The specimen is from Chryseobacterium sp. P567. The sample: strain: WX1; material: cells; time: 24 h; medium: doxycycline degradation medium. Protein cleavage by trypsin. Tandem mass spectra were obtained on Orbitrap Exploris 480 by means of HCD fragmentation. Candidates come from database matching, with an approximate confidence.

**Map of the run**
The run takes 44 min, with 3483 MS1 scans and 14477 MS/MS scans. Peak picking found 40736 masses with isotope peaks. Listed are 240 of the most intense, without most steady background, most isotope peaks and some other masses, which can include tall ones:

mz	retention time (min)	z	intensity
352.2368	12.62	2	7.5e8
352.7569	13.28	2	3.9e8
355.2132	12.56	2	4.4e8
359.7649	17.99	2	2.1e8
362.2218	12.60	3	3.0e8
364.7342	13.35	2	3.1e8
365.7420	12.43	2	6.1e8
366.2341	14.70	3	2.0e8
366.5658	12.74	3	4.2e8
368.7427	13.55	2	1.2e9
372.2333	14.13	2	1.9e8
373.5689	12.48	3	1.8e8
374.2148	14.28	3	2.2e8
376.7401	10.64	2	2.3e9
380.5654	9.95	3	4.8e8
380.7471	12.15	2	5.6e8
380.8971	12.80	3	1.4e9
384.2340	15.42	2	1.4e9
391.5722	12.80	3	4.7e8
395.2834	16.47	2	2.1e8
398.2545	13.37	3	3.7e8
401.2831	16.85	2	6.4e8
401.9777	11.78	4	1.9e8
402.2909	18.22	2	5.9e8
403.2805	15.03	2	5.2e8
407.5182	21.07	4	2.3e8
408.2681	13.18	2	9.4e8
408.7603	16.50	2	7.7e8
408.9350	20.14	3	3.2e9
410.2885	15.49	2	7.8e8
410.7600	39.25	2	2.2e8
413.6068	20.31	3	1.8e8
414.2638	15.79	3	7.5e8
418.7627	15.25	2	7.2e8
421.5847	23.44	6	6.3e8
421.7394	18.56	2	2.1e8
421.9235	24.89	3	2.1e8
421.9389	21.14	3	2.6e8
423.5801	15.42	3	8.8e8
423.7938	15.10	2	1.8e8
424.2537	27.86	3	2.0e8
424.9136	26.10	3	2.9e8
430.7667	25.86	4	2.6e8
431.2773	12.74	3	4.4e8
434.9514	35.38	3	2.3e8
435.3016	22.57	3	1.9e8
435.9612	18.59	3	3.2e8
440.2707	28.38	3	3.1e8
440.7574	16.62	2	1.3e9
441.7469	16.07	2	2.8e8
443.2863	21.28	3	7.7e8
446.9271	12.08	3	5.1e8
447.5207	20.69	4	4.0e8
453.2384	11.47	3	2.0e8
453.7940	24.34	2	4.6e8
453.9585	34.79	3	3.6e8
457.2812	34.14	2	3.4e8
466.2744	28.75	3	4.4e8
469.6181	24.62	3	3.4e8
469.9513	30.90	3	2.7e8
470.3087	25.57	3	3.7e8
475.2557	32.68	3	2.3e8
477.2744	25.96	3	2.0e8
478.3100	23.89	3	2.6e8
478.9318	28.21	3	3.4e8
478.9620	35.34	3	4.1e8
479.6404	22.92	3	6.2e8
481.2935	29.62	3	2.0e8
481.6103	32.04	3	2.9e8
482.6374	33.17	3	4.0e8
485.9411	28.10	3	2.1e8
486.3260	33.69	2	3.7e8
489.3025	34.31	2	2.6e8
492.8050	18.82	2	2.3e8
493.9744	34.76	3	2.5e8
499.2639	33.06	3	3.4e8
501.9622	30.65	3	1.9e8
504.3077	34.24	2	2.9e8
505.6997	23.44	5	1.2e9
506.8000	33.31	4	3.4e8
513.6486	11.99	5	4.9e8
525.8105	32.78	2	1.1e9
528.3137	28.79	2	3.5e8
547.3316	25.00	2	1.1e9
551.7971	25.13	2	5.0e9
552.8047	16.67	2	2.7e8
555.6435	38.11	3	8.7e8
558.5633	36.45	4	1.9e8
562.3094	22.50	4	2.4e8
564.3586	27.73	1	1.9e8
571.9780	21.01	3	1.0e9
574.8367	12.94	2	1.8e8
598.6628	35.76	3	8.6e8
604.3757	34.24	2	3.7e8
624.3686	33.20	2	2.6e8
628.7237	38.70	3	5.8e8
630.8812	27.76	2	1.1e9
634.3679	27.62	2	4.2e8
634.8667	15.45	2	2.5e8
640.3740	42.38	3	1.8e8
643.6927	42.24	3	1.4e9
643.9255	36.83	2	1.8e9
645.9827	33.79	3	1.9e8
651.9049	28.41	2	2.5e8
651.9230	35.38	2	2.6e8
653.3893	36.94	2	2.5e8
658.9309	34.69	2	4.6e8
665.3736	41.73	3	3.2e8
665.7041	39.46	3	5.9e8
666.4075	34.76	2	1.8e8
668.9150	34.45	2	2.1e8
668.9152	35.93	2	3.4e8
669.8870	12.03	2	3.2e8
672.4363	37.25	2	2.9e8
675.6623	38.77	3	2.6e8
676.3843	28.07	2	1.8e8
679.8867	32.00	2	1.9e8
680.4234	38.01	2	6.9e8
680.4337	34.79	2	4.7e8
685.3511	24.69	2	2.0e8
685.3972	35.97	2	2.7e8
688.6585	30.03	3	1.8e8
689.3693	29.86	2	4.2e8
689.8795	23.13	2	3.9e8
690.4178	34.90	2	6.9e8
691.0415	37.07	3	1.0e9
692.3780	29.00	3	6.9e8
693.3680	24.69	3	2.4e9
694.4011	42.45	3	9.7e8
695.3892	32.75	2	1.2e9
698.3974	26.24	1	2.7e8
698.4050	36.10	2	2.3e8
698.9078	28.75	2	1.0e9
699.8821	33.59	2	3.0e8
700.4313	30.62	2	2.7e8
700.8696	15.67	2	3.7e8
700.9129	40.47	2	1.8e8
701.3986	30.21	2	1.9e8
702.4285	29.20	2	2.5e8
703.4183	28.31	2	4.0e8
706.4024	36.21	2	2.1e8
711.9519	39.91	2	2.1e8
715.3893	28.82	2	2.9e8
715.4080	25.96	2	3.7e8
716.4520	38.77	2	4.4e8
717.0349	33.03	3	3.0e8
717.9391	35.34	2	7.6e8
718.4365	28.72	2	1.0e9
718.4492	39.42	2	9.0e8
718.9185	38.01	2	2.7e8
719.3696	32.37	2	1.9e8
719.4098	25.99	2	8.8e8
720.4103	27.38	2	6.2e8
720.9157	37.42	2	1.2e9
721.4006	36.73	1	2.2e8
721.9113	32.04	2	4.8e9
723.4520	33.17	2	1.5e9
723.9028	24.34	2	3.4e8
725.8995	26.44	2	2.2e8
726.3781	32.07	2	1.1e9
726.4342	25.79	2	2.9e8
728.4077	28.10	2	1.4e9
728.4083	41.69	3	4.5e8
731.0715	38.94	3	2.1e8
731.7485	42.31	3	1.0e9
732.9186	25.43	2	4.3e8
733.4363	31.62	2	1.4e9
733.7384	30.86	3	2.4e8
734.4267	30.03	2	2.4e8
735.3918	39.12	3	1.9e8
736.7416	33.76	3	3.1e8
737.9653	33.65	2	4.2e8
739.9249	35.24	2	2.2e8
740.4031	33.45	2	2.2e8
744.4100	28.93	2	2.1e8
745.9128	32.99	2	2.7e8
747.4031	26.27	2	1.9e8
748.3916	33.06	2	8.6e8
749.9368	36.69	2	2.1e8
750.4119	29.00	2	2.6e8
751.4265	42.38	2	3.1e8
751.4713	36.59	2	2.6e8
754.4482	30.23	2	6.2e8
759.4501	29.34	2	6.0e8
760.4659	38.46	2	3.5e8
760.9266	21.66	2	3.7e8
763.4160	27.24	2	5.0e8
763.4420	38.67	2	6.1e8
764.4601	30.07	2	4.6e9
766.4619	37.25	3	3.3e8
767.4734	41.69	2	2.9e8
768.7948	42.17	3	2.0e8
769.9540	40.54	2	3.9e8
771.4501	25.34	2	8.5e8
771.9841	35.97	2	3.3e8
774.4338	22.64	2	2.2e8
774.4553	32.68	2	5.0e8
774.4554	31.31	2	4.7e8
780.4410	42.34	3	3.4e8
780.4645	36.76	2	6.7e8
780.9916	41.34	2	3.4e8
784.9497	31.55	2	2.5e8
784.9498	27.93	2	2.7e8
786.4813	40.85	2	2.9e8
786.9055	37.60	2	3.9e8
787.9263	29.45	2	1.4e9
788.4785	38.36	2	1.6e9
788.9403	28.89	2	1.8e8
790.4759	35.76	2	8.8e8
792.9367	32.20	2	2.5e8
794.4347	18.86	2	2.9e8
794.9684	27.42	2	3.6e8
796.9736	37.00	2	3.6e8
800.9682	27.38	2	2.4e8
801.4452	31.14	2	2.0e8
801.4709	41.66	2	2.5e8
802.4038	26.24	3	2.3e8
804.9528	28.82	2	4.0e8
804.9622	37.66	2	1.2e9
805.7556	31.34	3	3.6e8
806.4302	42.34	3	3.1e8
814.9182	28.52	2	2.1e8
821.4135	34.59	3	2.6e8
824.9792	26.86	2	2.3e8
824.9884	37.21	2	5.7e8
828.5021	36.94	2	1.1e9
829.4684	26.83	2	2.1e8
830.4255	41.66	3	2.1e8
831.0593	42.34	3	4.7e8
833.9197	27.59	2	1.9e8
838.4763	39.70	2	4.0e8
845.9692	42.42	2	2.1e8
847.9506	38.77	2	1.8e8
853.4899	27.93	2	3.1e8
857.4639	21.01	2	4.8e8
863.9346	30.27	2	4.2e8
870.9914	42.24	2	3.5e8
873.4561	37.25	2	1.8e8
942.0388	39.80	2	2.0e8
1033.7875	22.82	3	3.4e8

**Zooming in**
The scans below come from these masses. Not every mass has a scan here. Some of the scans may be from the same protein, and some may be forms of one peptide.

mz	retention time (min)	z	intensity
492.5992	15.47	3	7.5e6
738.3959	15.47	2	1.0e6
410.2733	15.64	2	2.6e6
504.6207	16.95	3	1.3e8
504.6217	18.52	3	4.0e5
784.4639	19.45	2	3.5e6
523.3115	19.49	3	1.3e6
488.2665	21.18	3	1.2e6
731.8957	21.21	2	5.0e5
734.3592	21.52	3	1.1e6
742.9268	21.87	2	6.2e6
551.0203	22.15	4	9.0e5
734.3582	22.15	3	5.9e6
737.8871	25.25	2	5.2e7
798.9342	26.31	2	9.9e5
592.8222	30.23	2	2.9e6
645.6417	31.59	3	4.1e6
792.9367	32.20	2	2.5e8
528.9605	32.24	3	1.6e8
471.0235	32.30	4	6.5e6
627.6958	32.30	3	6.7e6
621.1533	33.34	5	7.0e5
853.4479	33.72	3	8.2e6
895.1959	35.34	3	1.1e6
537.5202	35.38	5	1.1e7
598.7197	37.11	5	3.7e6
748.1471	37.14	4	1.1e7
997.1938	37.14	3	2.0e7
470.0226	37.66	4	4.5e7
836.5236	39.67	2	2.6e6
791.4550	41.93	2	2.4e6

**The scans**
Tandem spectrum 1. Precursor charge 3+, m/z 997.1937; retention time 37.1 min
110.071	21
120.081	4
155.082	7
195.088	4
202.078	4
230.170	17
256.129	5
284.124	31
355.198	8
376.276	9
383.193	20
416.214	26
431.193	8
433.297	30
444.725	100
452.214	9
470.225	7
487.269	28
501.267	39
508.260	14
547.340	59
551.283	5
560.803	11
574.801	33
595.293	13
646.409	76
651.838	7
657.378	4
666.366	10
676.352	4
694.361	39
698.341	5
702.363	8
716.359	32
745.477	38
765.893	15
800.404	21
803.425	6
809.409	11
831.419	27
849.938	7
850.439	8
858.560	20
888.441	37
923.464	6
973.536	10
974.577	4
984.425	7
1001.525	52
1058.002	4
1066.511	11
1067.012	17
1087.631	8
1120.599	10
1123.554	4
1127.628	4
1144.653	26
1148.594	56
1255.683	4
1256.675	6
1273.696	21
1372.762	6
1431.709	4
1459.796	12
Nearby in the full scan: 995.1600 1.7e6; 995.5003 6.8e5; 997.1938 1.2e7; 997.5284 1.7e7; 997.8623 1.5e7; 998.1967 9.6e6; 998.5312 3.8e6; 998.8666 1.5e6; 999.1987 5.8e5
Ions assigned: 376.276 -> y1 +K[TMT6plex], 433.297 -> y2 +G, 547.340 -> y3 +N, 646.409 -> y4 +V, 745.477 -> y5 +V, 858.560 -> y6 +L, 1087.631 -> y8 +ND, 1144.653 -> y9 +G, 1273.696 -> y10 +E, 1372.762 -> y11 +V, 1459.796 -> y12 +S, 508.260 -> b2 +[TMT6plex]-YD, 595.293 -> b3 +S, 694.361 -> b4 +V, 831.419 -> b5 +H, 416.214 -> b5²⁺, 888.441 -> b6 +G, 444.725 -> b6²⁺, 1001.525 -> b7 +I, 501.267 -> b7²⁺, 1148.594 -> b8 +F, 574.801 -> b8²⁺, 651.838 -> b10²⁺ +PG, 1431.709 -> b11 +E, 716.359 -> b11²⁺, 765.893 -> b12²⁺ +V, 809.409 -> b13²⁺ +S, 923.464 -> b15²⁺ +VE, 1066.511 -> b18²⁺ +GND, 1127.628 -> y9-NH3, 1255.683 -> y10-H2O, 1256.675 -> y10-NH3, 676.352 -> b4-H2O, 800.404 -> b13-H2O²⁺, 849.938 -> b14-H2O²⁺, 1058.002 -> b18-NH3²⁺, 666.366 -> a4, 803.425 -> a5, 973.536 -> a7, 1120.599 -> a8, 155.082 -> PG internal, 195.088 -> HG internal, 284.124 -> PGE internal, 383.193 -> PGEV internal, 431.193 -> FPGE internal, 470.225 -> PGEVS internal, 110.071 -> immonium H, 120.081 -> immonium F, 230.170 -> cleaved tag, 850.439 -> b14-H2O²⁺ iso1, 1067.012 -> b18²⁺ iso1
Top candidate: [TMT6plex]-YDSVHGIFPGEVSVEGNDLVVNGK[TMT6plex]
P(correct): 99%
Protein: Glyceraldehyde-3-phosphate dehydrogenase (gap, A0A411DKE2, Chryseobacterium indologenes)

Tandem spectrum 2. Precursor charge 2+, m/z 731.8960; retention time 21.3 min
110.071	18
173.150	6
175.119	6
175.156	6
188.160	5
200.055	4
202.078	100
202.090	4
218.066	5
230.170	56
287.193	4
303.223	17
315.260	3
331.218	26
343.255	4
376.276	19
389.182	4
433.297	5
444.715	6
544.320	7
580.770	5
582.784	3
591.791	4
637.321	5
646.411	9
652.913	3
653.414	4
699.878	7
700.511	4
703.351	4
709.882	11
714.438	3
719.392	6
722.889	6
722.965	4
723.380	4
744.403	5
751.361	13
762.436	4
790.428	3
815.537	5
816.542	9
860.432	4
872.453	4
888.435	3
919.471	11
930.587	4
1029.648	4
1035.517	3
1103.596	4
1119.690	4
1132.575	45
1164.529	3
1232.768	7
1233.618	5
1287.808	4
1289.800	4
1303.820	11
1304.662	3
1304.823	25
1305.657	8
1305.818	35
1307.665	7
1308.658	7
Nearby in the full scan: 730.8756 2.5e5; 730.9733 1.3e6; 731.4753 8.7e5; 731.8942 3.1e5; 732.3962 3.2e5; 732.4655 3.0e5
Ions assigned: 175.119 -> y1 +R, 544.320 -> y5, 744.403 -> y7 +AE, 872.453 -> y8 +Q, 1035.517 -> y9 +Y, 1132.575 -> y10 +P, 331.218 -> b1 +[TMT6plex]-T, 719.392 -> b4 +PYQ, 790.428 -> b5 +A, 919.471 -> b6 +E, 1103.596 -> b8 +IA, 303.223 -> a1, 762.436 -> a5, 722.889 -> p-H2O²⁺, 723.380 -> p-NH3²⁺, 389.182 -> PYQ internal, 230.170 -> cleaved tag
Top candidate: [TMT6plex]-TPYQAEIAQGR
P(correct): 99%
Protein: glycine dehydrogenase (aminomethyl-transferring) (gcvP, A0A411DL98, Chryseobacterium indologenes)

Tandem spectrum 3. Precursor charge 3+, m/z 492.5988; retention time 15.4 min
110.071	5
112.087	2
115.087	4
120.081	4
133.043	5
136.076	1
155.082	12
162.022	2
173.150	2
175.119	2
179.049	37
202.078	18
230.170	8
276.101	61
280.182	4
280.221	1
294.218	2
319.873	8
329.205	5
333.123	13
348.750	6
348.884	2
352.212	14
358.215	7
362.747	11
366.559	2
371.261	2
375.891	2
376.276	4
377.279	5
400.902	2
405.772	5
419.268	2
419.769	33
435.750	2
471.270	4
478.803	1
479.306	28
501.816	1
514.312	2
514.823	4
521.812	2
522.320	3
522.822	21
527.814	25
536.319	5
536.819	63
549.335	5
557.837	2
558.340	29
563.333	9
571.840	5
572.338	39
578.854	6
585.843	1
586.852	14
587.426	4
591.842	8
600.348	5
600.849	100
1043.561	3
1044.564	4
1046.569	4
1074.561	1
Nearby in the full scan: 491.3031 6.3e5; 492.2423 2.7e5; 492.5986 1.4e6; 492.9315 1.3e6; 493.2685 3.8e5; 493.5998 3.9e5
Ions assigned: 179.049 -> y1 +C[Carbamidomethyl], 276.101 -> y2 +P, 333.123 -> y3 +G, 587.426 -> b1 +[TMT6plex]-K[TMT6plex], 294.218 -> b1²⁺, 362.747 -> b2²⁺ +H, 419.769 -> b3²⁺ +N, 536.819 -> b5²⁺ +FS, 572.338 -> b6²⁺ +A, 600.849 -> b7²⁺ +G, 527.814 -> b5-H2O²⁺, 563.333 -> b6-H2O²⁺, 591.842 -> b7-H2O²⁺, 155.082 -> GP internal, 110.071 -> immonium H, 120.081 -> immonium F, 133.043 -> immonium C(cam), 230.170 -> cleaved tag
Top candidate: [TMT6plex]-K[TMT6plex]HNFSAGPC[Carbamidomethyl]
P(correct): 99%
Protein: Phosphoserine aminotransferase (serC, A0AAJ1R0B5, Chryseobacterium gambrini)

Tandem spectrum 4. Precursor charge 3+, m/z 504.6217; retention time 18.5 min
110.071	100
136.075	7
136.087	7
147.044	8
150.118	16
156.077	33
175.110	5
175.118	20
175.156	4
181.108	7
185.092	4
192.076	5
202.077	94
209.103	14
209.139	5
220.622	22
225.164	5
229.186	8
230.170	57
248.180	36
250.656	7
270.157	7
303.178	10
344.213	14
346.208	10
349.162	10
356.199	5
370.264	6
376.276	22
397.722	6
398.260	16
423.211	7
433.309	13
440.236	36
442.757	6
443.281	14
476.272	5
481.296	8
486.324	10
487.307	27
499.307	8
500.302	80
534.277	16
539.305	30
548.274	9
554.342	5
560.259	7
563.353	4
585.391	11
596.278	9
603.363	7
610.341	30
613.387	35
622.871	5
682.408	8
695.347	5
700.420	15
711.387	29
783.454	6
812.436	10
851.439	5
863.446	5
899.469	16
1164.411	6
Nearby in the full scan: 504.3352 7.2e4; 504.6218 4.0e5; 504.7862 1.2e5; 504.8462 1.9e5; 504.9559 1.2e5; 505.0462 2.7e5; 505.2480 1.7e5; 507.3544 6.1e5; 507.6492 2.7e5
Ions assigned: 175.118 -> y1 +R, 303.178 -> y2 +Q, 440.236 -> y3 +H, 220.622 -> y3²⁺, 539.305 -> y4 +V, 270.157 -> y4²⁺, 610.341 -> y5 +A, 711.387 -> y6 +T, 356.199 -> y6²⁺, 812.436 -> y7 +T, 899.469 -> y8 +S, 344.213 -> b1 +[TMT6plex]-N, 443.281 -> b2 +V, 500.302 -> b3 +G, 613.387 -> b4 +I, 700.420 -> b5 +S, 423.211 -> y3-NH3, 682.408 -> b5-H2O, 783.454 -> b6-H2O, 585.391 -> a4, 110.071 -> immonium H, 230.170 -> cleaved tag
Top candidate: [TMT6plex]-NVGISTTAVHQR
P(correct): 99%
Protein: Transcriptional regulator (AOB46_07090, A0A0N0ZWS4, Chryseobacterium indologenes)

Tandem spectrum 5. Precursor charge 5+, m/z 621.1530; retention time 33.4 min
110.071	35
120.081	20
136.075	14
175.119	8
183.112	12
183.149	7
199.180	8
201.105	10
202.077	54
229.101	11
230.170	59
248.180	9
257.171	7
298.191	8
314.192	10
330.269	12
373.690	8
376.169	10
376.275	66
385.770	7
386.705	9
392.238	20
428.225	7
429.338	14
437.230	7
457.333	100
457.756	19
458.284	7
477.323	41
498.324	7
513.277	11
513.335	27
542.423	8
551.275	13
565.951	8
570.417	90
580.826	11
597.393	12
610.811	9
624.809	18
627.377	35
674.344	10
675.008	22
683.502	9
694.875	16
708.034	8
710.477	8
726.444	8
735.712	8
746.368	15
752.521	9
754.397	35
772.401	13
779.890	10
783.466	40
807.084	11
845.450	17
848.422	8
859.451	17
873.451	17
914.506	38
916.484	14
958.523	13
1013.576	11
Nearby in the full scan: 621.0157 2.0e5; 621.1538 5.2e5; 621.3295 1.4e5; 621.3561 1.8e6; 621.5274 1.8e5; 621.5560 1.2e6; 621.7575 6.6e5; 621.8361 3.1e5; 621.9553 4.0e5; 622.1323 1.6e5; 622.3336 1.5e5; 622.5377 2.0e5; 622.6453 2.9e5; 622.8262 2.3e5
Ions assigned: 376.275 -> y1 +K[TMT6plex], 513.335 -> y2 +H, 257.171 -> y2²⁺, 627.377 -> y3 +N, 314.192 -> y3²⁺, 726.444 -> y4 +V, 783.466 -> y5 +G, 392.238 -> y5²⁺, 914.506 -> y6 +M, 457.756 -> y6²⁺, 1013.576 -> y7 +V, 580.826 -> y8²⁺ +F, 694.875 -> y10²⁺ +PM, 754.397 -> y16³⁺, 807.084 -> y18³⁺ +SA, 457.333 -> b2 +K[TMT6plex]V, 570.417 -> b3 +I, 683.502 -> b4 +L, 385.770 -> b5²⁺ +S, 752.521 -> b5-H2O, 330.269 -> a1, 429.338 -> a2, 542.423 -> a3, 201.105 -> PM-CO internal, 229.101 -> PM internal, 376.169 -> PMF internal, 772.401 -> PSK[TMT6plex]DD internal, 873.451 -> PSK[TMT6plex]DDT internal, 110.071 -> immonium H, 120.081 -> immonium F, 230.170 -> cleaved tag
Top candidate: K[TMT6plex]VILSAPSK[TMT6plex]DDTPMFVMGVNHK[TMT6plex]
P(correct): 95%
Alternatives: [TMT6plex]-KVILSAPSK[TMT6plex]DDTPMFVMGVNHK[TMT6plex] 5%
The peaks do not settle the modification site.
Protein: Glyceraldehyde-3-phosphate dehydrogenase (gap, A0A411DKE2, Chryseobacterium indologenes)

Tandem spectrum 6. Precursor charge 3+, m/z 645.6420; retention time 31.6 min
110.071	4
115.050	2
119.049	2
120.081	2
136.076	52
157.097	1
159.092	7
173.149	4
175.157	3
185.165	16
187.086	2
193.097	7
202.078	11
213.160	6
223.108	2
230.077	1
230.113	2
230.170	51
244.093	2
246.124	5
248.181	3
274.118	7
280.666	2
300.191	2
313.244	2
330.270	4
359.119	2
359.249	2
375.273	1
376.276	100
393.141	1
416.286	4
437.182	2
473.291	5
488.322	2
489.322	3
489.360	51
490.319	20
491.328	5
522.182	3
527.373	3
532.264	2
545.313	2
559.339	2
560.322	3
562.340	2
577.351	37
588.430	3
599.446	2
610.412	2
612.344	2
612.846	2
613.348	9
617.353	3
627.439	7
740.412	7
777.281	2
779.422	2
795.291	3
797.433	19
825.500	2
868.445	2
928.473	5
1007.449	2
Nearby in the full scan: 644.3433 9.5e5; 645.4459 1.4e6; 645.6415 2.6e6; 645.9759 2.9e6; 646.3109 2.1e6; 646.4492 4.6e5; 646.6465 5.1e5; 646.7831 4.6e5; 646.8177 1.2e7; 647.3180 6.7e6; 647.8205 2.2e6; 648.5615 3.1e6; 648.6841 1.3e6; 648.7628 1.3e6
Ions assigned: 376.276 -> y1 +K[TMT6plex], 490.319 -> y2 +N, 577.351 -> y3 +S, 740.412 -> y4 +Y, 797.433 -> y5 +G, 928.473 -> y6 +M, 213.160 -> b2 +LV, 300.191 -> b3 +S, 1007.449 -> b8, 359.249 -> y1-NH3, 473.291 -> y2-NH3, 559.339 -> y3-H2O, 560.322 -> y3-NH3, 280.666 -> y3-NH3²⁺, 779.422 -> y5-H2O, 185.165 -> a2, 230.077 -> DN internal, 244.093 -> NE internal, 246.124 -> SW-CO internal, 274.118 -> SW internal, 359.119 -> DNE internal, 393.141 -> YDN internal, 437.182 -> SWY internal, 522.182 -> YDNE internal, 136.076 -> immonium Y, 159.092 -> immonium W, 230.170 -> cleaved tag
Top candidate: LVSWYDNEMGYSNK[TMT6plex]
P(correct): 99%
Protein: Glyceraldehyde-3-phosphate dehydrogenase (gap, A0A411DKE2, Chryseobacterium indologenes)

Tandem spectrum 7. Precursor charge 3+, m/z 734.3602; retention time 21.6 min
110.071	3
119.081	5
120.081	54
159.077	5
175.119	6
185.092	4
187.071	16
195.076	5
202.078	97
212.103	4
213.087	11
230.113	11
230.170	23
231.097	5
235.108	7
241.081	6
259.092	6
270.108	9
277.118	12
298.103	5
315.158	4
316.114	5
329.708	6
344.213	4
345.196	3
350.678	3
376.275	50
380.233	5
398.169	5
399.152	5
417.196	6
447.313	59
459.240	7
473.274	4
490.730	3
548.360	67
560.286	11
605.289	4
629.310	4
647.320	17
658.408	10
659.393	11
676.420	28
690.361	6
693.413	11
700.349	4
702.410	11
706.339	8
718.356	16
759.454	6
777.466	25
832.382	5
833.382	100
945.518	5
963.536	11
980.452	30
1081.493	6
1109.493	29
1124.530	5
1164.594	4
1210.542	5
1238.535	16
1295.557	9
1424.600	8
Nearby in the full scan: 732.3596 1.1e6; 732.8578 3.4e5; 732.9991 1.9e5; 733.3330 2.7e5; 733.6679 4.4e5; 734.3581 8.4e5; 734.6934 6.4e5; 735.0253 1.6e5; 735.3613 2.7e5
Ions assigned: 376.275 -> y1 +K[TMT6plex], 447.313 -> y2 +A, 548.360 -> y3 +T, 676.420 -> y4 +Q, 777.466 -> y5 +T, 963.536 -> y7 +GE, 345.196 -> b1 +[TMT6plex]-N[Deamidated], 459.240 -> b2 +N, 560.286 -> b3 +T, 647.320 -> b4 +S, 718.356 -> b5 +A, 833.382 -> b6 +D, 980.452 -> b7 +F, 1109.493 -> b8 +E, 1238.535 -> b9 +E, 1295.557 -> b10 +G, 1424.600 -> b11 +E, 658.408 -> y4-H2O, 659.393 -> y4-NH3, 329.708 -> y4-H2O²⁺, 759.454 -> y5-H2O, 380.233 -> y5-H2O²⁺, 945.518 -> y7-H2O, 629.310 -> b4-H2O, 700.349 -> b5-H2O, 690.361 -> a5, 1081.493 -> a8, 1210.542 -> a9, 159.077 -> SA internal, 187.071 -> AD internal, 212.103 -> TQ-H2O internal, 213.087 -> ET-H2O internal, 230.113 -> TQ internal, 231.097 -> ET internal, 241.081 -> EE-H2O internal, 259.092 -> EE internal, 277.118 -> FE internal, 298.103 -> EEG-H2O internal, 316.114 -> EEG internal, 120.081 -> immonium F, 230.170 -> cleaved tag
Top candidate: [TMT6plex]-N[Deamidated]NTSADFEEGETQTAK[TMT6plex]
P(correct): 60%
Alternatives: [TMT6plex]-NN[Deamidated]TSADFEEGETQTAK[TMT6plex] 40%
The peaks do not settle the modification site.
Protein: MFS transporter (EU348_14865, A0A411DPW0, Chryseobacterium indologenes)

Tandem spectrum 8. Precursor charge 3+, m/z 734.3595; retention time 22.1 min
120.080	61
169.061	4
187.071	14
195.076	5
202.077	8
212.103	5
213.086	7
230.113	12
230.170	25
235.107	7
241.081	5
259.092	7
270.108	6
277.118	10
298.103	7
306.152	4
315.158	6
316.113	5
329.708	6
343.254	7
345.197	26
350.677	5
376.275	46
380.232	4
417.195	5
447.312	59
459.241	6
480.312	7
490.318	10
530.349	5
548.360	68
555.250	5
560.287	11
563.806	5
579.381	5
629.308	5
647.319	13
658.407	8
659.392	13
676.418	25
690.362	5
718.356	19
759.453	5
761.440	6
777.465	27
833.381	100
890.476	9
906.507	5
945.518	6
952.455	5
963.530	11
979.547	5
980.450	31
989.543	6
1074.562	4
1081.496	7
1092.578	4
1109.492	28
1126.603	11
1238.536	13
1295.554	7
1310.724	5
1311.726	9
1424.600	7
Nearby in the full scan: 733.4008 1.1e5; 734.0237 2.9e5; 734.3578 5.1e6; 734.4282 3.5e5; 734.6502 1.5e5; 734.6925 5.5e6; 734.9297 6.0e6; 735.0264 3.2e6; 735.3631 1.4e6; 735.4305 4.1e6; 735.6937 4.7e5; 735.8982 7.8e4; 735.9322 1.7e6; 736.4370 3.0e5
Ions assigned: 376.275 -> y1 +K[TMT6plex], 447.312 -> y2 +A, 548.360 -> y3 +T, 676.418 -> y4 +Q, 777.465 -> y5 +T, 906.507 -> y6 +E, 963.530 -> y7 +G, 1092.578 -> y8 +E, 345.197 -> b1 +[TMT6plex]-N[Deamidated], 459.241 -> b2 +N, 560.287 -> b3 +T, 647.319 -> b4 +S, 718.356 -> b5 +A, 833.381 -> b6 +D, 980.450 -> b7 +F, 1109.492 -> b8 +E, 1238.536 -> b9 +E, 1295.554 -> b10 +G, 1424.600 -> b11 +E, 530.349 -> y3-H2O, 658.407 -> y4-H2O, 659.392 -> y4-NH3, 329.708 -> y4-H2O²⁺, 759.453 -> y5-H2O, 380.232 -> y5-H2O²⁺, 945.518 -> y7-H2O, 1074.562 -> y8-H2O, 629.308 -> b4-H2O, 690.362 -> a5, 952.455 -> a7, 1081.496 -> a8, 187.071 -> AD internal, 212.103 -> TQ-H2O internal, 230.113 -> TQ internal, 241.081 -> EE-H2O internal, 259.092 -> EE internal, 277.118 -> FE internal, 298.103 -> EEG-H2O internal, 316.113 -> EEG internal, 120.080 -> immonium F, 230.170 -> cleaved tag
Top candidate: [TMT6plex]-N[Deamidated]NTSADFEEGETQTAK[TMT6plex]
P(correct): 95%
Protein: MFS transporter (EU348_14865, A0A411DPW0, Chryseobacterium indologenes)

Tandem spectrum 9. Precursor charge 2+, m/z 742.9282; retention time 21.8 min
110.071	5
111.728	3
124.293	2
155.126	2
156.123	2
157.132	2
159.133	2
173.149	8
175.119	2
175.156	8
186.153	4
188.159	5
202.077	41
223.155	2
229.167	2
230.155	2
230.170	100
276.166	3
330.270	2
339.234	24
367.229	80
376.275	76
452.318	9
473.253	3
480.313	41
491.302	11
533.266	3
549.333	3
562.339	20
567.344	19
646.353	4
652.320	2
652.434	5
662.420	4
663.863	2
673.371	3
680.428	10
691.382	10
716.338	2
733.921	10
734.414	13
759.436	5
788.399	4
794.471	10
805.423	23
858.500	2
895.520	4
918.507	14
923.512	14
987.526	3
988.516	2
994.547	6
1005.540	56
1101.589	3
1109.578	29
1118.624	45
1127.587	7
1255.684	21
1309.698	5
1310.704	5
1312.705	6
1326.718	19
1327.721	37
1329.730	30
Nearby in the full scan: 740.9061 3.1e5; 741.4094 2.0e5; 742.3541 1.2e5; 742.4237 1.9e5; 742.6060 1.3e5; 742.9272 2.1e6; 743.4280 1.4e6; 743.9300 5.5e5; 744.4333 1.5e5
Ions assigned: 376.275 -> y1 +K[TMT6plex], 491.302 -> y2 +D, 562.339 -> y3 +A, 691.382 -> y4 +E, 805.423 -> y5 +N, 918.507 -> y6 +L, 1005.540 -> y7 +S, 1118.624 -> y8 +I, 367.229 -> b1 +[TMT6plex]-H, 480.313 -> b2 +I, 567.344 -> b3 +S, 680.428 -> b4 +L, 794.471 -> b5 +N, 923.512 -> b6 +E, 994.547 -> b7 +A, 1109.578 -> b8 +D, 673.371 -> y4-H2O, 788.399 -> y5-NH3, 987.526 -> y7-H2O, 988.516 -> y7-NH3, 1101.589 -> y8-NH3, 549.333 -> b3-H2O, 662.420 -> b4-H2O, 339.234 -> a1, 452.318 -> a2, 652.434 -> a4, 895.520 -> a6, 733.921 -> p-H2O²⁺, 734.414 -> p-NH3²⁺, 110.071 -> immonium H, 230.170 -> cleaved tag
Top candidate: [TMT6plex]-HISLNEADK[TMT6plex]
P(correct): 99%
Protein: glycine dehydrogenase (aminomethyl-transferring) (gcvP, A0A411DL98, Chryseobacterium indologenes)

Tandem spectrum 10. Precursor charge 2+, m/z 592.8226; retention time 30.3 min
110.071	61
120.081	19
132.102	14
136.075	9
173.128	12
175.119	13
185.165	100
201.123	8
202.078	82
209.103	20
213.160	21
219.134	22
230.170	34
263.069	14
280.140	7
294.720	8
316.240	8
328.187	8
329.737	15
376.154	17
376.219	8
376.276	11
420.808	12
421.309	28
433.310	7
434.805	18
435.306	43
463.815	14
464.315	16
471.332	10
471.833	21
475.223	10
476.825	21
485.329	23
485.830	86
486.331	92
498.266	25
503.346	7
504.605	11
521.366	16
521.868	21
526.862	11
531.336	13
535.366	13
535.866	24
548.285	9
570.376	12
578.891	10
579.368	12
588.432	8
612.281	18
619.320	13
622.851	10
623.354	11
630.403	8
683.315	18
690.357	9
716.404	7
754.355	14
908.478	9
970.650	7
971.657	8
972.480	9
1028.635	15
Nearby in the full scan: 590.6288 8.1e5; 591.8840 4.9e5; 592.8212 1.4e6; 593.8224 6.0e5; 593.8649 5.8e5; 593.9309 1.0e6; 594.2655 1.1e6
Ions assigned: 132.102 -> y1 +L, 219.134 -> y2 +S, 498.266 -> y5 +HAA, 972.480 -> y9, 213.160 -> b2 +LV, 328.187 -> b3 +D, 475.223 -> b4 +M[Oxidation], 201.123 -> y2-H2O, 908.478 -> y9-CH4SO, 185.165 -> a2, 280.140 -> HAA internal, 376.154 -> DM[Oxidation]L internal, 110.071 -> immonium H
Top candidate: LVDM[Oxidation]LVHAASL
P(correct): 60%
Protein: Glyceraldehyde-3-phosphate dehydrogenase (gap, A0A411DKE2, Chryseobacterium indologenes), if the peptide is right

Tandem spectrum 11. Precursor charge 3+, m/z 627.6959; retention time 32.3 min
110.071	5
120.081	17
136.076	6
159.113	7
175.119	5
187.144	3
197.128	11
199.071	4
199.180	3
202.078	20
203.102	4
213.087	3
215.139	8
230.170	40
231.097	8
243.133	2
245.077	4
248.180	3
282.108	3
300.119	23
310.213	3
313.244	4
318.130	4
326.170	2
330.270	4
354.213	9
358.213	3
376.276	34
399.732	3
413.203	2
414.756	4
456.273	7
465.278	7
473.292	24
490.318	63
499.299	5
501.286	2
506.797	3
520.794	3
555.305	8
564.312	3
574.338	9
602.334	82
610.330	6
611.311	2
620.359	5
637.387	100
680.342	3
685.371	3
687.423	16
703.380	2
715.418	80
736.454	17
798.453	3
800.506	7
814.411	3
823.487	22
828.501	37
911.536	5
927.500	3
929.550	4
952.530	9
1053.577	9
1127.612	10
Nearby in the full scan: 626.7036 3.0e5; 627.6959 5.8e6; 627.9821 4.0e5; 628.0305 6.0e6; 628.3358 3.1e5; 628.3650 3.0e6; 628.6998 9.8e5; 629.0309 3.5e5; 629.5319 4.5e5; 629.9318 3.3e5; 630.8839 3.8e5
Ions assigned: 376.276 -> y1 +K[TMT6plex], 490.318 -> y2 +N, 637.387 -> y3 +F, 736.454 -> y4 +V, 823.487 -> y5 +S, 952.530 -> y6 +E, 1053.577 -> y7 +T, 473.292 -> b2 +K[TMT6plex]D, 602.334 -> b3 +E, 715.418 -> b4 +I, 358.213 -> b4²⁺, 828.501 -> b5 +L, 414.756 -> b5²⁺, 929.550 -> b6 +T, 465.278 -> b6²⁺, 620.359 -> y3-NH3, 911.536 -> b6-H2O, 520.794 -> b7-H2O²⁺, 1127.612 -> b8-H2O, 564.312 -> b8-H2O²⁺, 330.270 -> a1, 574.338 -> a3, 687.423 -> a4, 800.506 -> a5, 187.144 -> LT-CO internal, 197.128 -> LT-H2O internal, 203.102 -> TE-CO internal, 213.087 -> TE-H2O internal, 215.139 -> LT internal, 231.097 -> TE internal, 243.133 -> EI internal, 245.077 -> DE internal, 300.119 -> TES-H2O internal, 318.130 -> TES internal, 120.081 -> immonium F, 230.170 -> cleaved tag
Top candidate: K[TMT6plex]DEILTESVFNK[TMT6plex]
P(correct): 95%
Protein: glycine dehydrogenase (aminomethyl-transferring) (gcvP, A0A411DL98, Chryseobacterium indologenes)

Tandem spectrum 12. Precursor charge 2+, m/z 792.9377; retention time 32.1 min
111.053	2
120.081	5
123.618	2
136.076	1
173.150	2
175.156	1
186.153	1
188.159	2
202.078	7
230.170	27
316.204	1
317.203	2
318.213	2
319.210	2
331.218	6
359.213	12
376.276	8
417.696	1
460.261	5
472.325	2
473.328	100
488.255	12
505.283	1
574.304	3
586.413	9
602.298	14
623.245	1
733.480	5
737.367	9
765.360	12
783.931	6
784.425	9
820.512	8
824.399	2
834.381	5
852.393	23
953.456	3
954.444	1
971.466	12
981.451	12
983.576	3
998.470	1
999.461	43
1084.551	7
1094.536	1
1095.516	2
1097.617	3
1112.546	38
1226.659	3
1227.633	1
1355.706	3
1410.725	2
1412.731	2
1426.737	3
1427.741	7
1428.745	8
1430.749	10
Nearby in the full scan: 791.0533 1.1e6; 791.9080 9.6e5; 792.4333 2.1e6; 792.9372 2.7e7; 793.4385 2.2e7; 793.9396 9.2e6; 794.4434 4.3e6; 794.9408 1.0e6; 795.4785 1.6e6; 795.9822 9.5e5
Ions assigned: 376.276 -> y1 +K[TMT6plex], 473.328 -> y2 +P, 586.413 -> y3 +I, 733.480 -> y4 +F, 820.512 -> y5 +S, 983.576 -> y6 +Y, 1097.617 -> y7 +N, 1226.659 -> y8 +E, 359.213 -> b1 +[TMT6plex]-E, 488.255 -> b2 +E, 602.298 -> b3 +N, 765.360 -> b4 +Y, 852.393 -> b5 +S, 999.461 -> b6 +F, 1112.546 -> b7 +I, 834.381 -> b5-H2O, 981.451 -> b6-H2O, 1094.536 -> b7-H2O, 1095.516 -> b7-NH3, 331.218 -> a1, 460.261 -> a2, 574.304 -> a3, 737.367 -> a4, 824.399 -> a5, 971.466 -> a6, 1084.551 -> a7, 783.931 -> p-H2O²⁺, 784.425 -> p-NH3²⁺, 120.081 -> immonium F, 136.076 -> immonium Y, 230.170 -> cleaved tag
Top candidate: [TMT6plex]-EENYSFIPK[TMT6plex]
P(correct): 99%
Protein: Phosphoserine aminotransferase (serC, A0AAJ1R0B5, Chryseobacterium gambrini)

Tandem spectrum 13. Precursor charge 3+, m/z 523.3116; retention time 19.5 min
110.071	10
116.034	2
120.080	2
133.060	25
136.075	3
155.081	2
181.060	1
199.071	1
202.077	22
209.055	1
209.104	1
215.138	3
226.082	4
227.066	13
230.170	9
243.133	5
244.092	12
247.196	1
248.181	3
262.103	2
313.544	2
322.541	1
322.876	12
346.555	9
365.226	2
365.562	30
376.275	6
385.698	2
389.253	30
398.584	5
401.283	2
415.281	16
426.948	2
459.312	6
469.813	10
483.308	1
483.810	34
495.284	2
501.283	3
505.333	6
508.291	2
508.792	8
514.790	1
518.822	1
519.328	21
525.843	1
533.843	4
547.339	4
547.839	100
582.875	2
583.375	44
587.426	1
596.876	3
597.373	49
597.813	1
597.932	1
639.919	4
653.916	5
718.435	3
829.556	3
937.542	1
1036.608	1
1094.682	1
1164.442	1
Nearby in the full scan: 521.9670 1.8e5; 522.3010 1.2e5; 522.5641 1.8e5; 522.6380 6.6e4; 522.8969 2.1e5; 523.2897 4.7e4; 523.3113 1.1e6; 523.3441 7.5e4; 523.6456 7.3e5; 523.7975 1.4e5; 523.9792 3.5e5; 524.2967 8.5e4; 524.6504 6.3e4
Ions assigned: 133.060 -> y1 +N, 262.103 -> y2 +E, 587.426 -> b1 +[TMT6plex]-K[TMT6plex], 829.556 -> b3 +LE, 415.281 -> b3²⁺, 483.810 -> b4²⁺ +H, 519.328 -> b5²⁺ +A, 547.839 -> b6²⁺ +G, 597.373 -> b7²⁺ +V, 653.916 -> b8²⁺ +I, 718.435 -> b9²⁺ +E, 116.034 -> y1-NH3, 244.092 -> y2-H2O, 209.104 -> HA internal, 215.138 -> LE-CO internal, 243.133 -> LE internal, 110.071 -> immonium H, 230.170 -> cleaved tag
Top candidate: [TMT6plex]-K[TMT6plex]LEHAGVIEN
P(correct): 99%
Protein: Transcriptional regulator (AOB46_07090, A0A0N0ZWS4, Chryseobacterium indologenes)

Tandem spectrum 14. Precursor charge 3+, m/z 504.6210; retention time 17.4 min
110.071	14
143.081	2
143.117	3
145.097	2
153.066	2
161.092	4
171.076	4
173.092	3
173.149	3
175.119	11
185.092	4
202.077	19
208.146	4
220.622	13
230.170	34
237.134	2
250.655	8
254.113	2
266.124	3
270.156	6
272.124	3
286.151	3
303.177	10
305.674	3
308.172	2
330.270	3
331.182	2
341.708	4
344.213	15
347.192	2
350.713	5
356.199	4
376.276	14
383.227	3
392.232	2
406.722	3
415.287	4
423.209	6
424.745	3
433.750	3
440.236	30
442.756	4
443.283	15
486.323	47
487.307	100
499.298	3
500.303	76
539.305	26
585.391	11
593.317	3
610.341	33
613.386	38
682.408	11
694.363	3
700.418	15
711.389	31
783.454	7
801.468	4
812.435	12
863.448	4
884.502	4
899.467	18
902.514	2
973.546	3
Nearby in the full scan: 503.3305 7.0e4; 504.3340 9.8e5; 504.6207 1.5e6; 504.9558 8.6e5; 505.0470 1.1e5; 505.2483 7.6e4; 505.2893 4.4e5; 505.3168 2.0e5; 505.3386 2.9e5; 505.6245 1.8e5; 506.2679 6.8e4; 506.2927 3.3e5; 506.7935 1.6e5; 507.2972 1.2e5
Same precursor as scan 4. The peaks in common include that scan's y3²⁺, y4, y4²⁺, y5, y6, y6²⁺, y7 and y8.
Ions assigned: 175.119 -> y1 +R, 303.177 -> y2 +Q, 440.236 -> y3 +H, 220.622 -> y3²⁺, 539.305 -> y4 +V, 270.156 -> y4²⁺, 610.341 -> y5 +A, 305.674 -> y5²⁺, 711.389 -> y6 +T, 356.199 -> y6²⁺, 812.435 -> y7 +T, 406.722 -> y7²⁺, 899.467 -> y8 +S, 344.213 -> b1 +[TMT6plex]-N, 443.283 -> b2 +V, 500.303 -> b3 +G, 613.386 -> b4 +I, 700.418 -> b5 +S, 801.468 -> b6 +T, 902.514 -> b7 +T, 973.546 -> b8 +A, 286.151 -> y2-NH3, 423.209 -> y3-NH3, 593.317 -> y5-NH3, 694.363 -> y6-NH3, 347.192 -> y6-H2O²⁺, 682.408 -> b5-H2O, 783.454 -> b6-H2O, 884.502 -> b7-H2O, 415.287 -> a2, 585.391 -> a4, 145.097 -> TA-CO internal, 173.092 -> TA internal, 237.134 -> VH internal, 266.124 -> HQ internal, 308.172 -> AVH internal, 110.071 -> immonium H, 230.170 -> cleaved tag
Top candidate: [TMT6plex]-NVGISTTAVHQR
P(correct): 99%
Protein: Transcriptional regulator (AOB46_07090, A0A0N0ZWS4, Chryseobacterium indologenes)

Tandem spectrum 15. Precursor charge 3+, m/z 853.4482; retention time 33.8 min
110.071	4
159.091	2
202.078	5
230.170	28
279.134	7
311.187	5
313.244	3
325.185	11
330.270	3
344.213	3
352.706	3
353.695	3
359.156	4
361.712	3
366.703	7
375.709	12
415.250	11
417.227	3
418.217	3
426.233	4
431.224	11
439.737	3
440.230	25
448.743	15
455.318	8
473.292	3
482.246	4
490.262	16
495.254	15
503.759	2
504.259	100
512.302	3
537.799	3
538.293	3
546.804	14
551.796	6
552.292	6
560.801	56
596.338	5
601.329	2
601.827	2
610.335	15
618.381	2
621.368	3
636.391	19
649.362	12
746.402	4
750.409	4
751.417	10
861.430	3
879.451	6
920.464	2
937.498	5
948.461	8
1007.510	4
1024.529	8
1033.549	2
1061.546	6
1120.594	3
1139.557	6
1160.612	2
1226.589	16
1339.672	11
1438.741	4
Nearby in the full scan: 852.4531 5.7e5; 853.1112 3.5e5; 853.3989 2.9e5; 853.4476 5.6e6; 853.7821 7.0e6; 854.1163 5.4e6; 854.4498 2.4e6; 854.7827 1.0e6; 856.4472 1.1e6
Ions assigned: 279.134 -> y2 +PY, 636.391 -> y3 +K[TMT6plex], 751.417 -> y4 +D, 937.498 -> y5 +W, 1024.529 -> y6 +S, 1139.557 -> y7 +D, 1226.589 -> y8 +S, 1339.672 -> y9 +I, 1438.741 -> y10 +V, 344.213 -> b1 +[TMT6plex]-N, 415.250 -> b2 +A, 512.302 -> b3 +P, 649.362 -> b4 +H, 325.185 -> b4²⁺, 750.409 -> b5 +T, 375.709 -> b5²⁺, 879.451 -> b6 +E, 440.230 -> b6²⁺, 1007.510 -> b7 +Q, 504.259 -> b7²⁺, 1120.594 -> b8 +L, 560.801 -> b8²⁺, 610.335 -> b9²⁺ +V, 618.381 -> y3-H2O, 920.464 -> y5-NH3, 503.759 -> y6-H2O²⁺, 366.703 -> b5-H2O²⁺, 431.224 -> b6-H2O²⁺, 495.254 -> b7-H2O²⁺, 551.796 -> b8-H2O²⁺, 552.292 -> b8-NH3²⁺, 601.329 -> b9-H2O²⁺, 601.827 -> b9-NH3²⁺, 621.368 -> a4, 359.156 -> TEQ internal, 455.318 -> K[TMT6plex]P internal, 473.292 -> DK[TMT6plex] internal, 746.402 -> SWDK[TMT6plex] internal, 110.071 -> immonium H, 159.091 -> immonium W, 230.170 -> cleaved tag
Top candidate: [TMT6plex]-NAPHTEQLVISDSWDK[TMT6plex]PY
P(correct): 99%
Protein: glycine dehydrogenase (aminomethyl-transferring) (gcvP, A0A411DL98, Chryseobacterium indologenes)

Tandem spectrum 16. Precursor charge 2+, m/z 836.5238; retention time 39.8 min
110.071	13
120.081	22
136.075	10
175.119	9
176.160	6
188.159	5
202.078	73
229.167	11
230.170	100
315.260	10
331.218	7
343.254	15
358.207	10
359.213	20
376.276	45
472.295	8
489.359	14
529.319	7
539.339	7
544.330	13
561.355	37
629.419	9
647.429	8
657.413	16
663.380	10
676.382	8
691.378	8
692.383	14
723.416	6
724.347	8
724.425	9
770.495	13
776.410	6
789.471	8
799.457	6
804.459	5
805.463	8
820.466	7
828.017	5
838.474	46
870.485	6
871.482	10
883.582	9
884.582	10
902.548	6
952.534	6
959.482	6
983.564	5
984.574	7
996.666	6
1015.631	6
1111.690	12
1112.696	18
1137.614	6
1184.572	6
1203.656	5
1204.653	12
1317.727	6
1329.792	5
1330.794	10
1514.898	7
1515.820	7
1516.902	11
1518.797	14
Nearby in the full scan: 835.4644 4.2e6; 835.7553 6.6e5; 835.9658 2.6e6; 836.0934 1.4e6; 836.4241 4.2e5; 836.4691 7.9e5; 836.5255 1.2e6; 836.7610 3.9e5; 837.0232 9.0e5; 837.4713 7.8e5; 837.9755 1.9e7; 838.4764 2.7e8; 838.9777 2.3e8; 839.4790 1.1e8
Ions assigned: 376.276 -> y1 +K[TMT6plex], 561.355 -> y3 +GQ, 676.382 -> y4 +D, 789.471 -> y5 +L, 902.548 -> y6 +L, 1015.631 -> y7 +I, 1329.792 -> y11, 343.254 -> b1 +[TMT6plex]-L, 544.330 -> b4 +GGS, 657.413 -> b5 +I, 770.495 -> b6 +I, 883.582 -> b7 +L, 996.666 -> b8 +L, 1111.690 -> b9 +D, 315.260 -> a1, 629.419 -> a5, 828.017 -> p-NH3²⁺, 230.170 -> cleaved tag, 884.582 -> b7 iso1
Top candidate: [TMT6plex]-LGGSIILLDGQK[TMT6plex]
P(correct): 99%
Protein: TlpA family protein disulfide reductase (EU348_21990, A0A411DTH9, Chryseobacterium indologenes)

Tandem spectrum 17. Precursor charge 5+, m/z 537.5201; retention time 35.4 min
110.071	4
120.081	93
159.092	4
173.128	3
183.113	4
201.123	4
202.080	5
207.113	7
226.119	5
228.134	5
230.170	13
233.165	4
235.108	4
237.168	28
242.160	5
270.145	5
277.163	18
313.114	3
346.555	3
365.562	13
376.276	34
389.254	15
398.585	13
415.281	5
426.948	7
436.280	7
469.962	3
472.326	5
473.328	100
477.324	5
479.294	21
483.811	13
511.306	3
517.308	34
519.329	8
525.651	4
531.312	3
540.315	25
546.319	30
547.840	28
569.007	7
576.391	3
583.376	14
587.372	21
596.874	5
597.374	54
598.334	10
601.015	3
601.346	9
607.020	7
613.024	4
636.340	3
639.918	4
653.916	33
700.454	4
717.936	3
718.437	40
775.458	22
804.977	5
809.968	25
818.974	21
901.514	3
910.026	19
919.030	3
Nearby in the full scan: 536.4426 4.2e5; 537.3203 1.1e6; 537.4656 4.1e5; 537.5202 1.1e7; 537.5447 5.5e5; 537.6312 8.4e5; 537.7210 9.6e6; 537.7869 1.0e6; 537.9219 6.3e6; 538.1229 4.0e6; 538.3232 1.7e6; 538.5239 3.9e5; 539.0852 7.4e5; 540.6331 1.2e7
Relative to scan 13, this peptide measures about 1115.65 Da heavier. Recurring here: that scan's b3²⁺, b4²⁺, b5²⁺, b6²⁺, b7²⁺, b8²⁺ and b9²⁺.
Ions assigned: 376.276 -> y1 +K[TMT6plex], 473.328 -> y2 +P, 237.168 -> y2²⁺, 587.372 -> y3 +N, 700.454 -> y4 +L, 415.281 -> b3²⁺ +[TMT6plex]-K[TMT6plex]LE, 483.811 -> b4²⁺ +H, 519.329 -> b5²⁺ +A, 346.555 -> b5³⁺, 547.840 -> b6²⁺ +G, 365.562 -> b6³⁺, 597.374 -> b7²⁺ +V, 398.585 -> b7³⁺, 653.916 -> b8²⁺ +I, 436.280 -> b8³⁺, 718.437 -> b9²⁺ +E, 479.294 -> b9³⁺, 775.458 -> b10²⁺ +N, 517.308 -> b10³⁺, 818.974 -> b11²⁺ +S, 546.319 -> b11³⁺, 919.030 -> b13²⁺ +IS, 613.024 -> b13³⁺, 809.968 -> b11-H2O²⁺, 910.026 -> b13-H2O²⁺, 173.128 -> SI-CO internal, 183.113 -> SI-H2O internal, 201.123 -> SI internal, 207.113 -> SF-CO internal, 228.134 -> LN internal, 235.108 -> SF internal, 110.071 -> immonium H, 120.081 -> immonium F, 230.170 -> cleaved tag
Top candidate: [TMT6plex]-K[TMT6plex]LEHAGVIENSISFLNPK[TMT6plex]
P(correct): 99%
Protein: Transcriptional regulator (AOB46_07090, A0A0N0ZWS4, Chryseobacterium indologenes)

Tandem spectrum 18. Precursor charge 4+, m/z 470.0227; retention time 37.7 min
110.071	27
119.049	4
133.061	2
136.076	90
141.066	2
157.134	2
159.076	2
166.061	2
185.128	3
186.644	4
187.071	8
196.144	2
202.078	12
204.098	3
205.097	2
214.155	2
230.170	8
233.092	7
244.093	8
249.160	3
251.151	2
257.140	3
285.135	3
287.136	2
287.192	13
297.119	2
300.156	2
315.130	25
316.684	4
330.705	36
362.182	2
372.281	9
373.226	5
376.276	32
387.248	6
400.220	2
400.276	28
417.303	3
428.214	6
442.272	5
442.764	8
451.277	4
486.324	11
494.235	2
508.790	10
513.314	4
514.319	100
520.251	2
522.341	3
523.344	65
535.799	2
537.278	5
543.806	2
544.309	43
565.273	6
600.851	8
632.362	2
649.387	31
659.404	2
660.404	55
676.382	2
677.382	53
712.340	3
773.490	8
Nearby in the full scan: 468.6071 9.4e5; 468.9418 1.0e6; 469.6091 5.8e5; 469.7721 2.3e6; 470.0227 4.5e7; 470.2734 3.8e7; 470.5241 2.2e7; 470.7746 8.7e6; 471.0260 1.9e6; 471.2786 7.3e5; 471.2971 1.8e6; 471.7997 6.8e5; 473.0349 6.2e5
Ions assigned: 376.276 -> y1 +K[TMT6plex], 523.344 -> y2 +F, 660.404 -> y3 +H, 330.705 -> y3²⁺, 773.490 -> y4 +I, 387.248 -> y4²⁺, 451.277 -> y5²⁺ +Q, 508.790 -> y6²⁺ +D, 544.309 -> y7²⁺ +A, 600.851 -> y8²⁺ +I, 287.192 -> b1 +[TMT6plex]-G, 400.276 -> b2 +L, 514.319 -> b3 +N, 677.382 -> b4 +Y, 442.764 -> y5-NH3²⁺, 535.799 -> y7-NH3²⁺, 372.281 -> a2, 486.324 -> a3, 649.387 -> a4, 157.134 -> IA-CO internal, 159.076 -> AD-CO internal, 185.128 -> IA internal, 187.071 -> AD internal, 244.093 -> DQ internal, 251.151 -> IH internal, 257.140 -> HF-CO internal, 285.135 -> HF internal, 300.156 -> IAD internal, 315.130 -> ADQ internal, 428.214 -> IADQ internal, 494.235 -> DQIH internal, 110.071 -> immonium H, 136.076 -> immonium Y, 230.170 -> cleaved tag
Top candidate: [TMT6plex]-GLNYIADQIHFK[TMT6plex]
P(correct): 99%
Protein: glycine dehydrogenase (aminomethyl-transferring) (gcvP, A0A411DL98, Chryseobacterium indologenes)

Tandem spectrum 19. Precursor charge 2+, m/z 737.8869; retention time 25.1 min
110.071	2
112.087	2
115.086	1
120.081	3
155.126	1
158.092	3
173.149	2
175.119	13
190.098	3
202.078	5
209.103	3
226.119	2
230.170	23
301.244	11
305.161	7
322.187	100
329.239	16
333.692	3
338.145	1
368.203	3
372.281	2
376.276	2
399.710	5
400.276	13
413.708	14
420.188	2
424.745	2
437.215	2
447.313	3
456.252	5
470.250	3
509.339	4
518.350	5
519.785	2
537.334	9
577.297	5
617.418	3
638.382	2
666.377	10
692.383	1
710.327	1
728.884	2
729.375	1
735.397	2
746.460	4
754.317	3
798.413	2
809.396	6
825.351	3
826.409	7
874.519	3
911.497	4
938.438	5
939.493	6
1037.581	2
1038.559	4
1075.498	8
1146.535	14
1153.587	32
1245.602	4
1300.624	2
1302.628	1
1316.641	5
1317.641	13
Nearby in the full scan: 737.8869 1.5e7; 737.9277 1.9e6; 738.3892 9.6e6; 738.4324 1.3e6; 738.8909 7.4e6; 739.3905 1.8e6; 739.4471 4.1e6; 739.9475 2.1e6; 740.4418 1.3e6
Ions assigned: 175.119 -> y1 +R, 322.187 -> y2 +F, 437.215 -> y3 +D, 809.396 -> y6 +C[Carbamidomethyl]IV, 938.438 -> y7 +E, 1075.498 -> y8 +H, 1146.535 -> y9 +A, 329.239 -> b1 +[TMT6plex]-V, 400.276 -> b2 +A, 537.334 -> b3 +H, 666.377 -> b4 +E, 826.409 -> b5 +C[Carbamidomethyl], 413.708 -> b5²⁺, 939.493 -> b6 +I, 470.250 -> b6²⁺, 1038.559 -> b7 +V, 519.785 -> b7²⁺, 1153.587 -> b8 +D, 577.297 -> b8²⁺, 158.092 -> y1-NH3, 305.161 -> y2-NH3, 420.188 -> y3-NH3, 301.244 -> a1, 372.281 -> a2, 509.339 -> a3, 638.382 -> a4, 798.413 -> a5, 911.497 -> a6, 728.884 -> p-H2O²⁺, 729.375 -> p-NH3²⁺, 209.103 -> AH internal, 338.145 -> AHE internal, 110.071 -> immonium H, 112.087 -> immonium R-NH3, 120.081 -> immonium F, 230.170 -> cleaved tag
Top candidate: [TMT6plex]-VAHEC[Carbamidomethyl]IVDFR
P(correct): 99%
Protein: glycine dehydrogenase (aminomethyl-transferring) (gcvP, A0A411DL98, Chryseobacterium indologenes)

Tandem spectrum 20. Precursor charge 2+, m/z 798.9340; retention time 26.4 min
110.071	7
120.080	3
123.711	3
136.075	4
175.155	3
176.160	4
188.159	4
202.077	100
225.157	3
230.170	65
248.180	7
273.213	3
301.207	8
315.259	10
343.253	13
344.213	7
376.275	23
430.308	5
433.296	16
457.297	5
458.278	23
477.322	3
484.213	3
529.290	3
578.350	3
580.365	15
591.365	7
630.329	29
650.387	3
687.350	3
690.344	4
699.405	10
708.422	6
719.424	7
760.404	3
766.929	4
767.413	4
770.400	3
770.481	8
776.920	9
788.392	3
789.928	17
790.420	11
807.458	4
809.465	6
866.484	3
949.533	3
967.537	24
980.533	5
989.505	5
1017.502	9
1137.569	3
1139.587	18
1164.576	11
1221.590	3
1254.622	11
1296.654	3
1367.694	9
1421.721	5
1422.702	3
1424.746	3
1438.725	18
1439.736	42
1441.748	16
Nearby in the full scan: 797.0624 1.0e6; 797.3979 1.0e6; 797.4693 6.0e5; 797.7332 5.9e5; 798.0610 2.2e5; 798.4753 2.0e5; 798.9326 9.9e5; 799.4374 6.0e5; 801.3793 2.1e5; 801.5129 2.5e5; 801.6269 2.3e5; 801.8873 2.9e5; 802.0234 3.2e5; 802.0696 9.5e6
Ions assigned: 376.275 -> y1 +K[TMT6plex], 433.296 -> y2 +G, 580.365 -> y3 +F, 708.422 -> y4 +Q, 809.465 -> y5 +T, 967.537 -> y7 +GT, 1139.587 -> y9 +GN[Deamidated], 1254.622 -> y10 +D, 343.253 -> b1 +[TMT6plex]-I, 458.278 -> b2 +D, 630.329 -> b4 +GN[Deamidated], 687.350 -> b5 +G, 788.392 -> b6 +T, 1017.502 -> b8 +TQ, 1164.576 -> b9 +F, 1221.590 -> b10 +G, 949.533 -> y7-H2O, 315.259 -> a1, 760.404 -> a6, 989.505 -> a8, 789.928 -> p-H2O²⁺, 790.420 -> p-NH3²⁺, 120.080 -> immonium F, 230.170 -> cleaved tag
Top candidate: [TMT6plex]-IDGN[Deamidated]GTTQFGK[TMT6plex]
P(correct): 99%
Protein: T9SS type B sorting domain-containing protein (EU348_17530, A0A411DR83, Chryseobacterium indologenes)

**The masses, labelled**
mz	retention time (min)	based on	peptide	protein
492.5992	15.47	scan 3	[TMT6plex]-K[TMT6plex]HNFSAGPC[Carbamidomethyl]	serC
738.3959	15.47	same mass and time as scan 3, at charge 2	[TMT6plex]-K[TMT6plex]HNFSAGPC[Carbamidomethyl]	serC
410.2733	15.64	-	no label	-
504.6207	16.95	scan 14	[TMT6plex]-NVGISTTAVHQR	Transcriptional regulator (A0A0N0ZWS4)
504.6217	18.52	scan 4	[TMT6plex]-NVGISTTAVHQR	Transcriptional regulator (A0A0N0ZWS4)
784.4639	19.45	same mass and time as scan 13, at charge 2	[TMT6plex]-K[TMT6plex]LEHAGVIEN	Transcriptional regulator (A0A0N0ZWS4)
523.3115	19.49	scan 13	[TMT6plex]-K[TMT6plex]LEHAGVIEN	Transcriptional regulator (A0A0N0ZWS4)
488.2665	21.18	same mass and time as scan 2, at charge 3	[TMT6plex]-TPYQAEIAQGR	gcvP
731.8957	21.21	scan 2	[TMT6plex]-TPYQAEIAQGR	gcvP
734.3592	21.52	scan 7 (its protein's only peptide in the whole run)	[TMT6plex]-N[Deamidated]NTSADFEEGETQTAK[TMT6plex] (site uncertain)	MFS transporter (A0A411DPW0) (rests on one peptide)
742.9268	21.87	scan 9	[TMT6plex]-HISLNEADK[TMT6plex]	gcvP
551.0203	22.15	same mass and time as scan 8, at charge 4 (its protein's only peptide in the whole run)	[TMT6plex]-N[Deamidated]NTSADFEEGETQTAK[TMT6plex]	MFS transporter (A0A411DPW0) (rests on one peptide)
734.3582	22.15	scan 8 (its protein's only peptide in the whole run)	[TMT6plex]-N[Deamidated]NTSADFEEGETQTAK[TMT6plex]	MFS transporter (A0A411DPW0) (rests on one peptide)
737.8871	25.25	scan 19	[TMT6plex]-VAHEC[Carbamidomethyl]IVDFR	gcvP
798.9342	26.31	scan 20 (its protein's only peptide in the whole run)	[TMT6plex]-IDGN[Deamidated]GTTQFGK[TMT6plex]	T9SS type B sorting domain-containing protein (A0A411DR83) (rests on one peptide)
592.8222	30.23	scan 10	LVDM[Oxidation]LVHAASL (uncertain)	gap, if the peptide is right
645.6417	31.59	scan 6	LVSWYDNEMGYSNK[TMT6plex]	gap
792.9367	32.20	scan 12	[TMT6plex]-EENYSFIPK[TMT6plex]	serC
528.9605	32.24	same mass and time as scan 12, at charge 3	[TMT6plex]-EENYSFIPK[TMT6plex]	serC
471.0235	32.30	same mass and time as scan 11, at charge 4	K[TMT6plex]DEILTESVFNK[TMT6plex]	gcvP
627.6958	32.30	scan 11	K[TMT6plex]DEILTESVFNK[TMT6plex]	gcvP
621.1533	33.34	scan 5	K[TMT6plex]VILSAPSK[TMT6plex]DDTPMFVMGVNHK[TMT6plex] (site uncertain)	gap
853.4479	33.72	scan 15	[TMT6plex]-NAPHTEQLVISDSWDK[TMT6plex]PY	gcvP
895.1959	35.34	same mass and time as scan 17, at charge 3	[TMT6plex]-K[TMT6plex]LEHAGVIENSISFLNPK[TMT6plex]	Transcriptional regulator (A0A0N0ZWS4)
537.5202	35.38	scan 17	[TMT6plex]-K[TMT6plex]LEHAGVIENSISFLNPK[TMT6plex]	Transcriptional regulator (A0A0N0ZWS4)
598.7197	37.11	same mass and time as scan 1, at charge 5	[TMT6plex]-YDSVHGIFPGEVSVEGNDLVVNGK[TMT6plex]	gap
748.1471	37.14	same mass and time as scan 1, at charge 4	[TMT6plex]-YDSVHGIFPGEVSVEGNDLVVNGK[TMT6plex]	gap
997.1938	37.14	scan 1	[TMT6plex]-YDSVHGIFPGEVSVEGNDLVVNGK[TMT6plex]	gap
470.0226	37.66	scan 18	[TMT6plex]-GLNYIADQIHFK[TMT6plex]	gcvP
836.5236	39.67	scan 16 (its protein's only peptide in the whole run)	[TMT6plex]-LGGSIILLDGQK[TMT6plex]	TlpA family protein disulfide reductase (A0A411DTH9) (rests on one peptide)
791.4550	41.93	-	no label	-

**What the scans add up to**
- Scans 1, 5 and 6: 3 peptides of Glyceraldehyde-3-phosphate dehydrogenase (gap, A0A411DKE2, Chryseobacterium indologenes). These scans cover residues 48-71, 117-138 and 310-323 of its 334 residues. Scan 10 may belong here too.
- Scans 2, 9, 11, 15, 18 and 19: 6 peptides of glycine dehydrogenase (aminomethyl-transferring) (gcvP, A0A411DL98, Chryseobacterium indologenes). These scans cover residues 10-18, 105-115, 352-363, 464-475, 804-813 and 891-908 of its 952 residues.
- Scans 3 and 12: 2 peptides of Phosphoserine aminotransferase (serC, A0AAJ1R0B5, Chryseobacterium gambrini). These scans cover residues 4-12 and 124-132 of its 354 residues.
- Scans 4, 13, 14 and 17: 3 peptides of Transcriptional regulator (AOB46_07090, A0A0N0ZWS4, Chryseobacterium indologenes). These scans cover residues 36-47 and 50-67 of its 156 residues.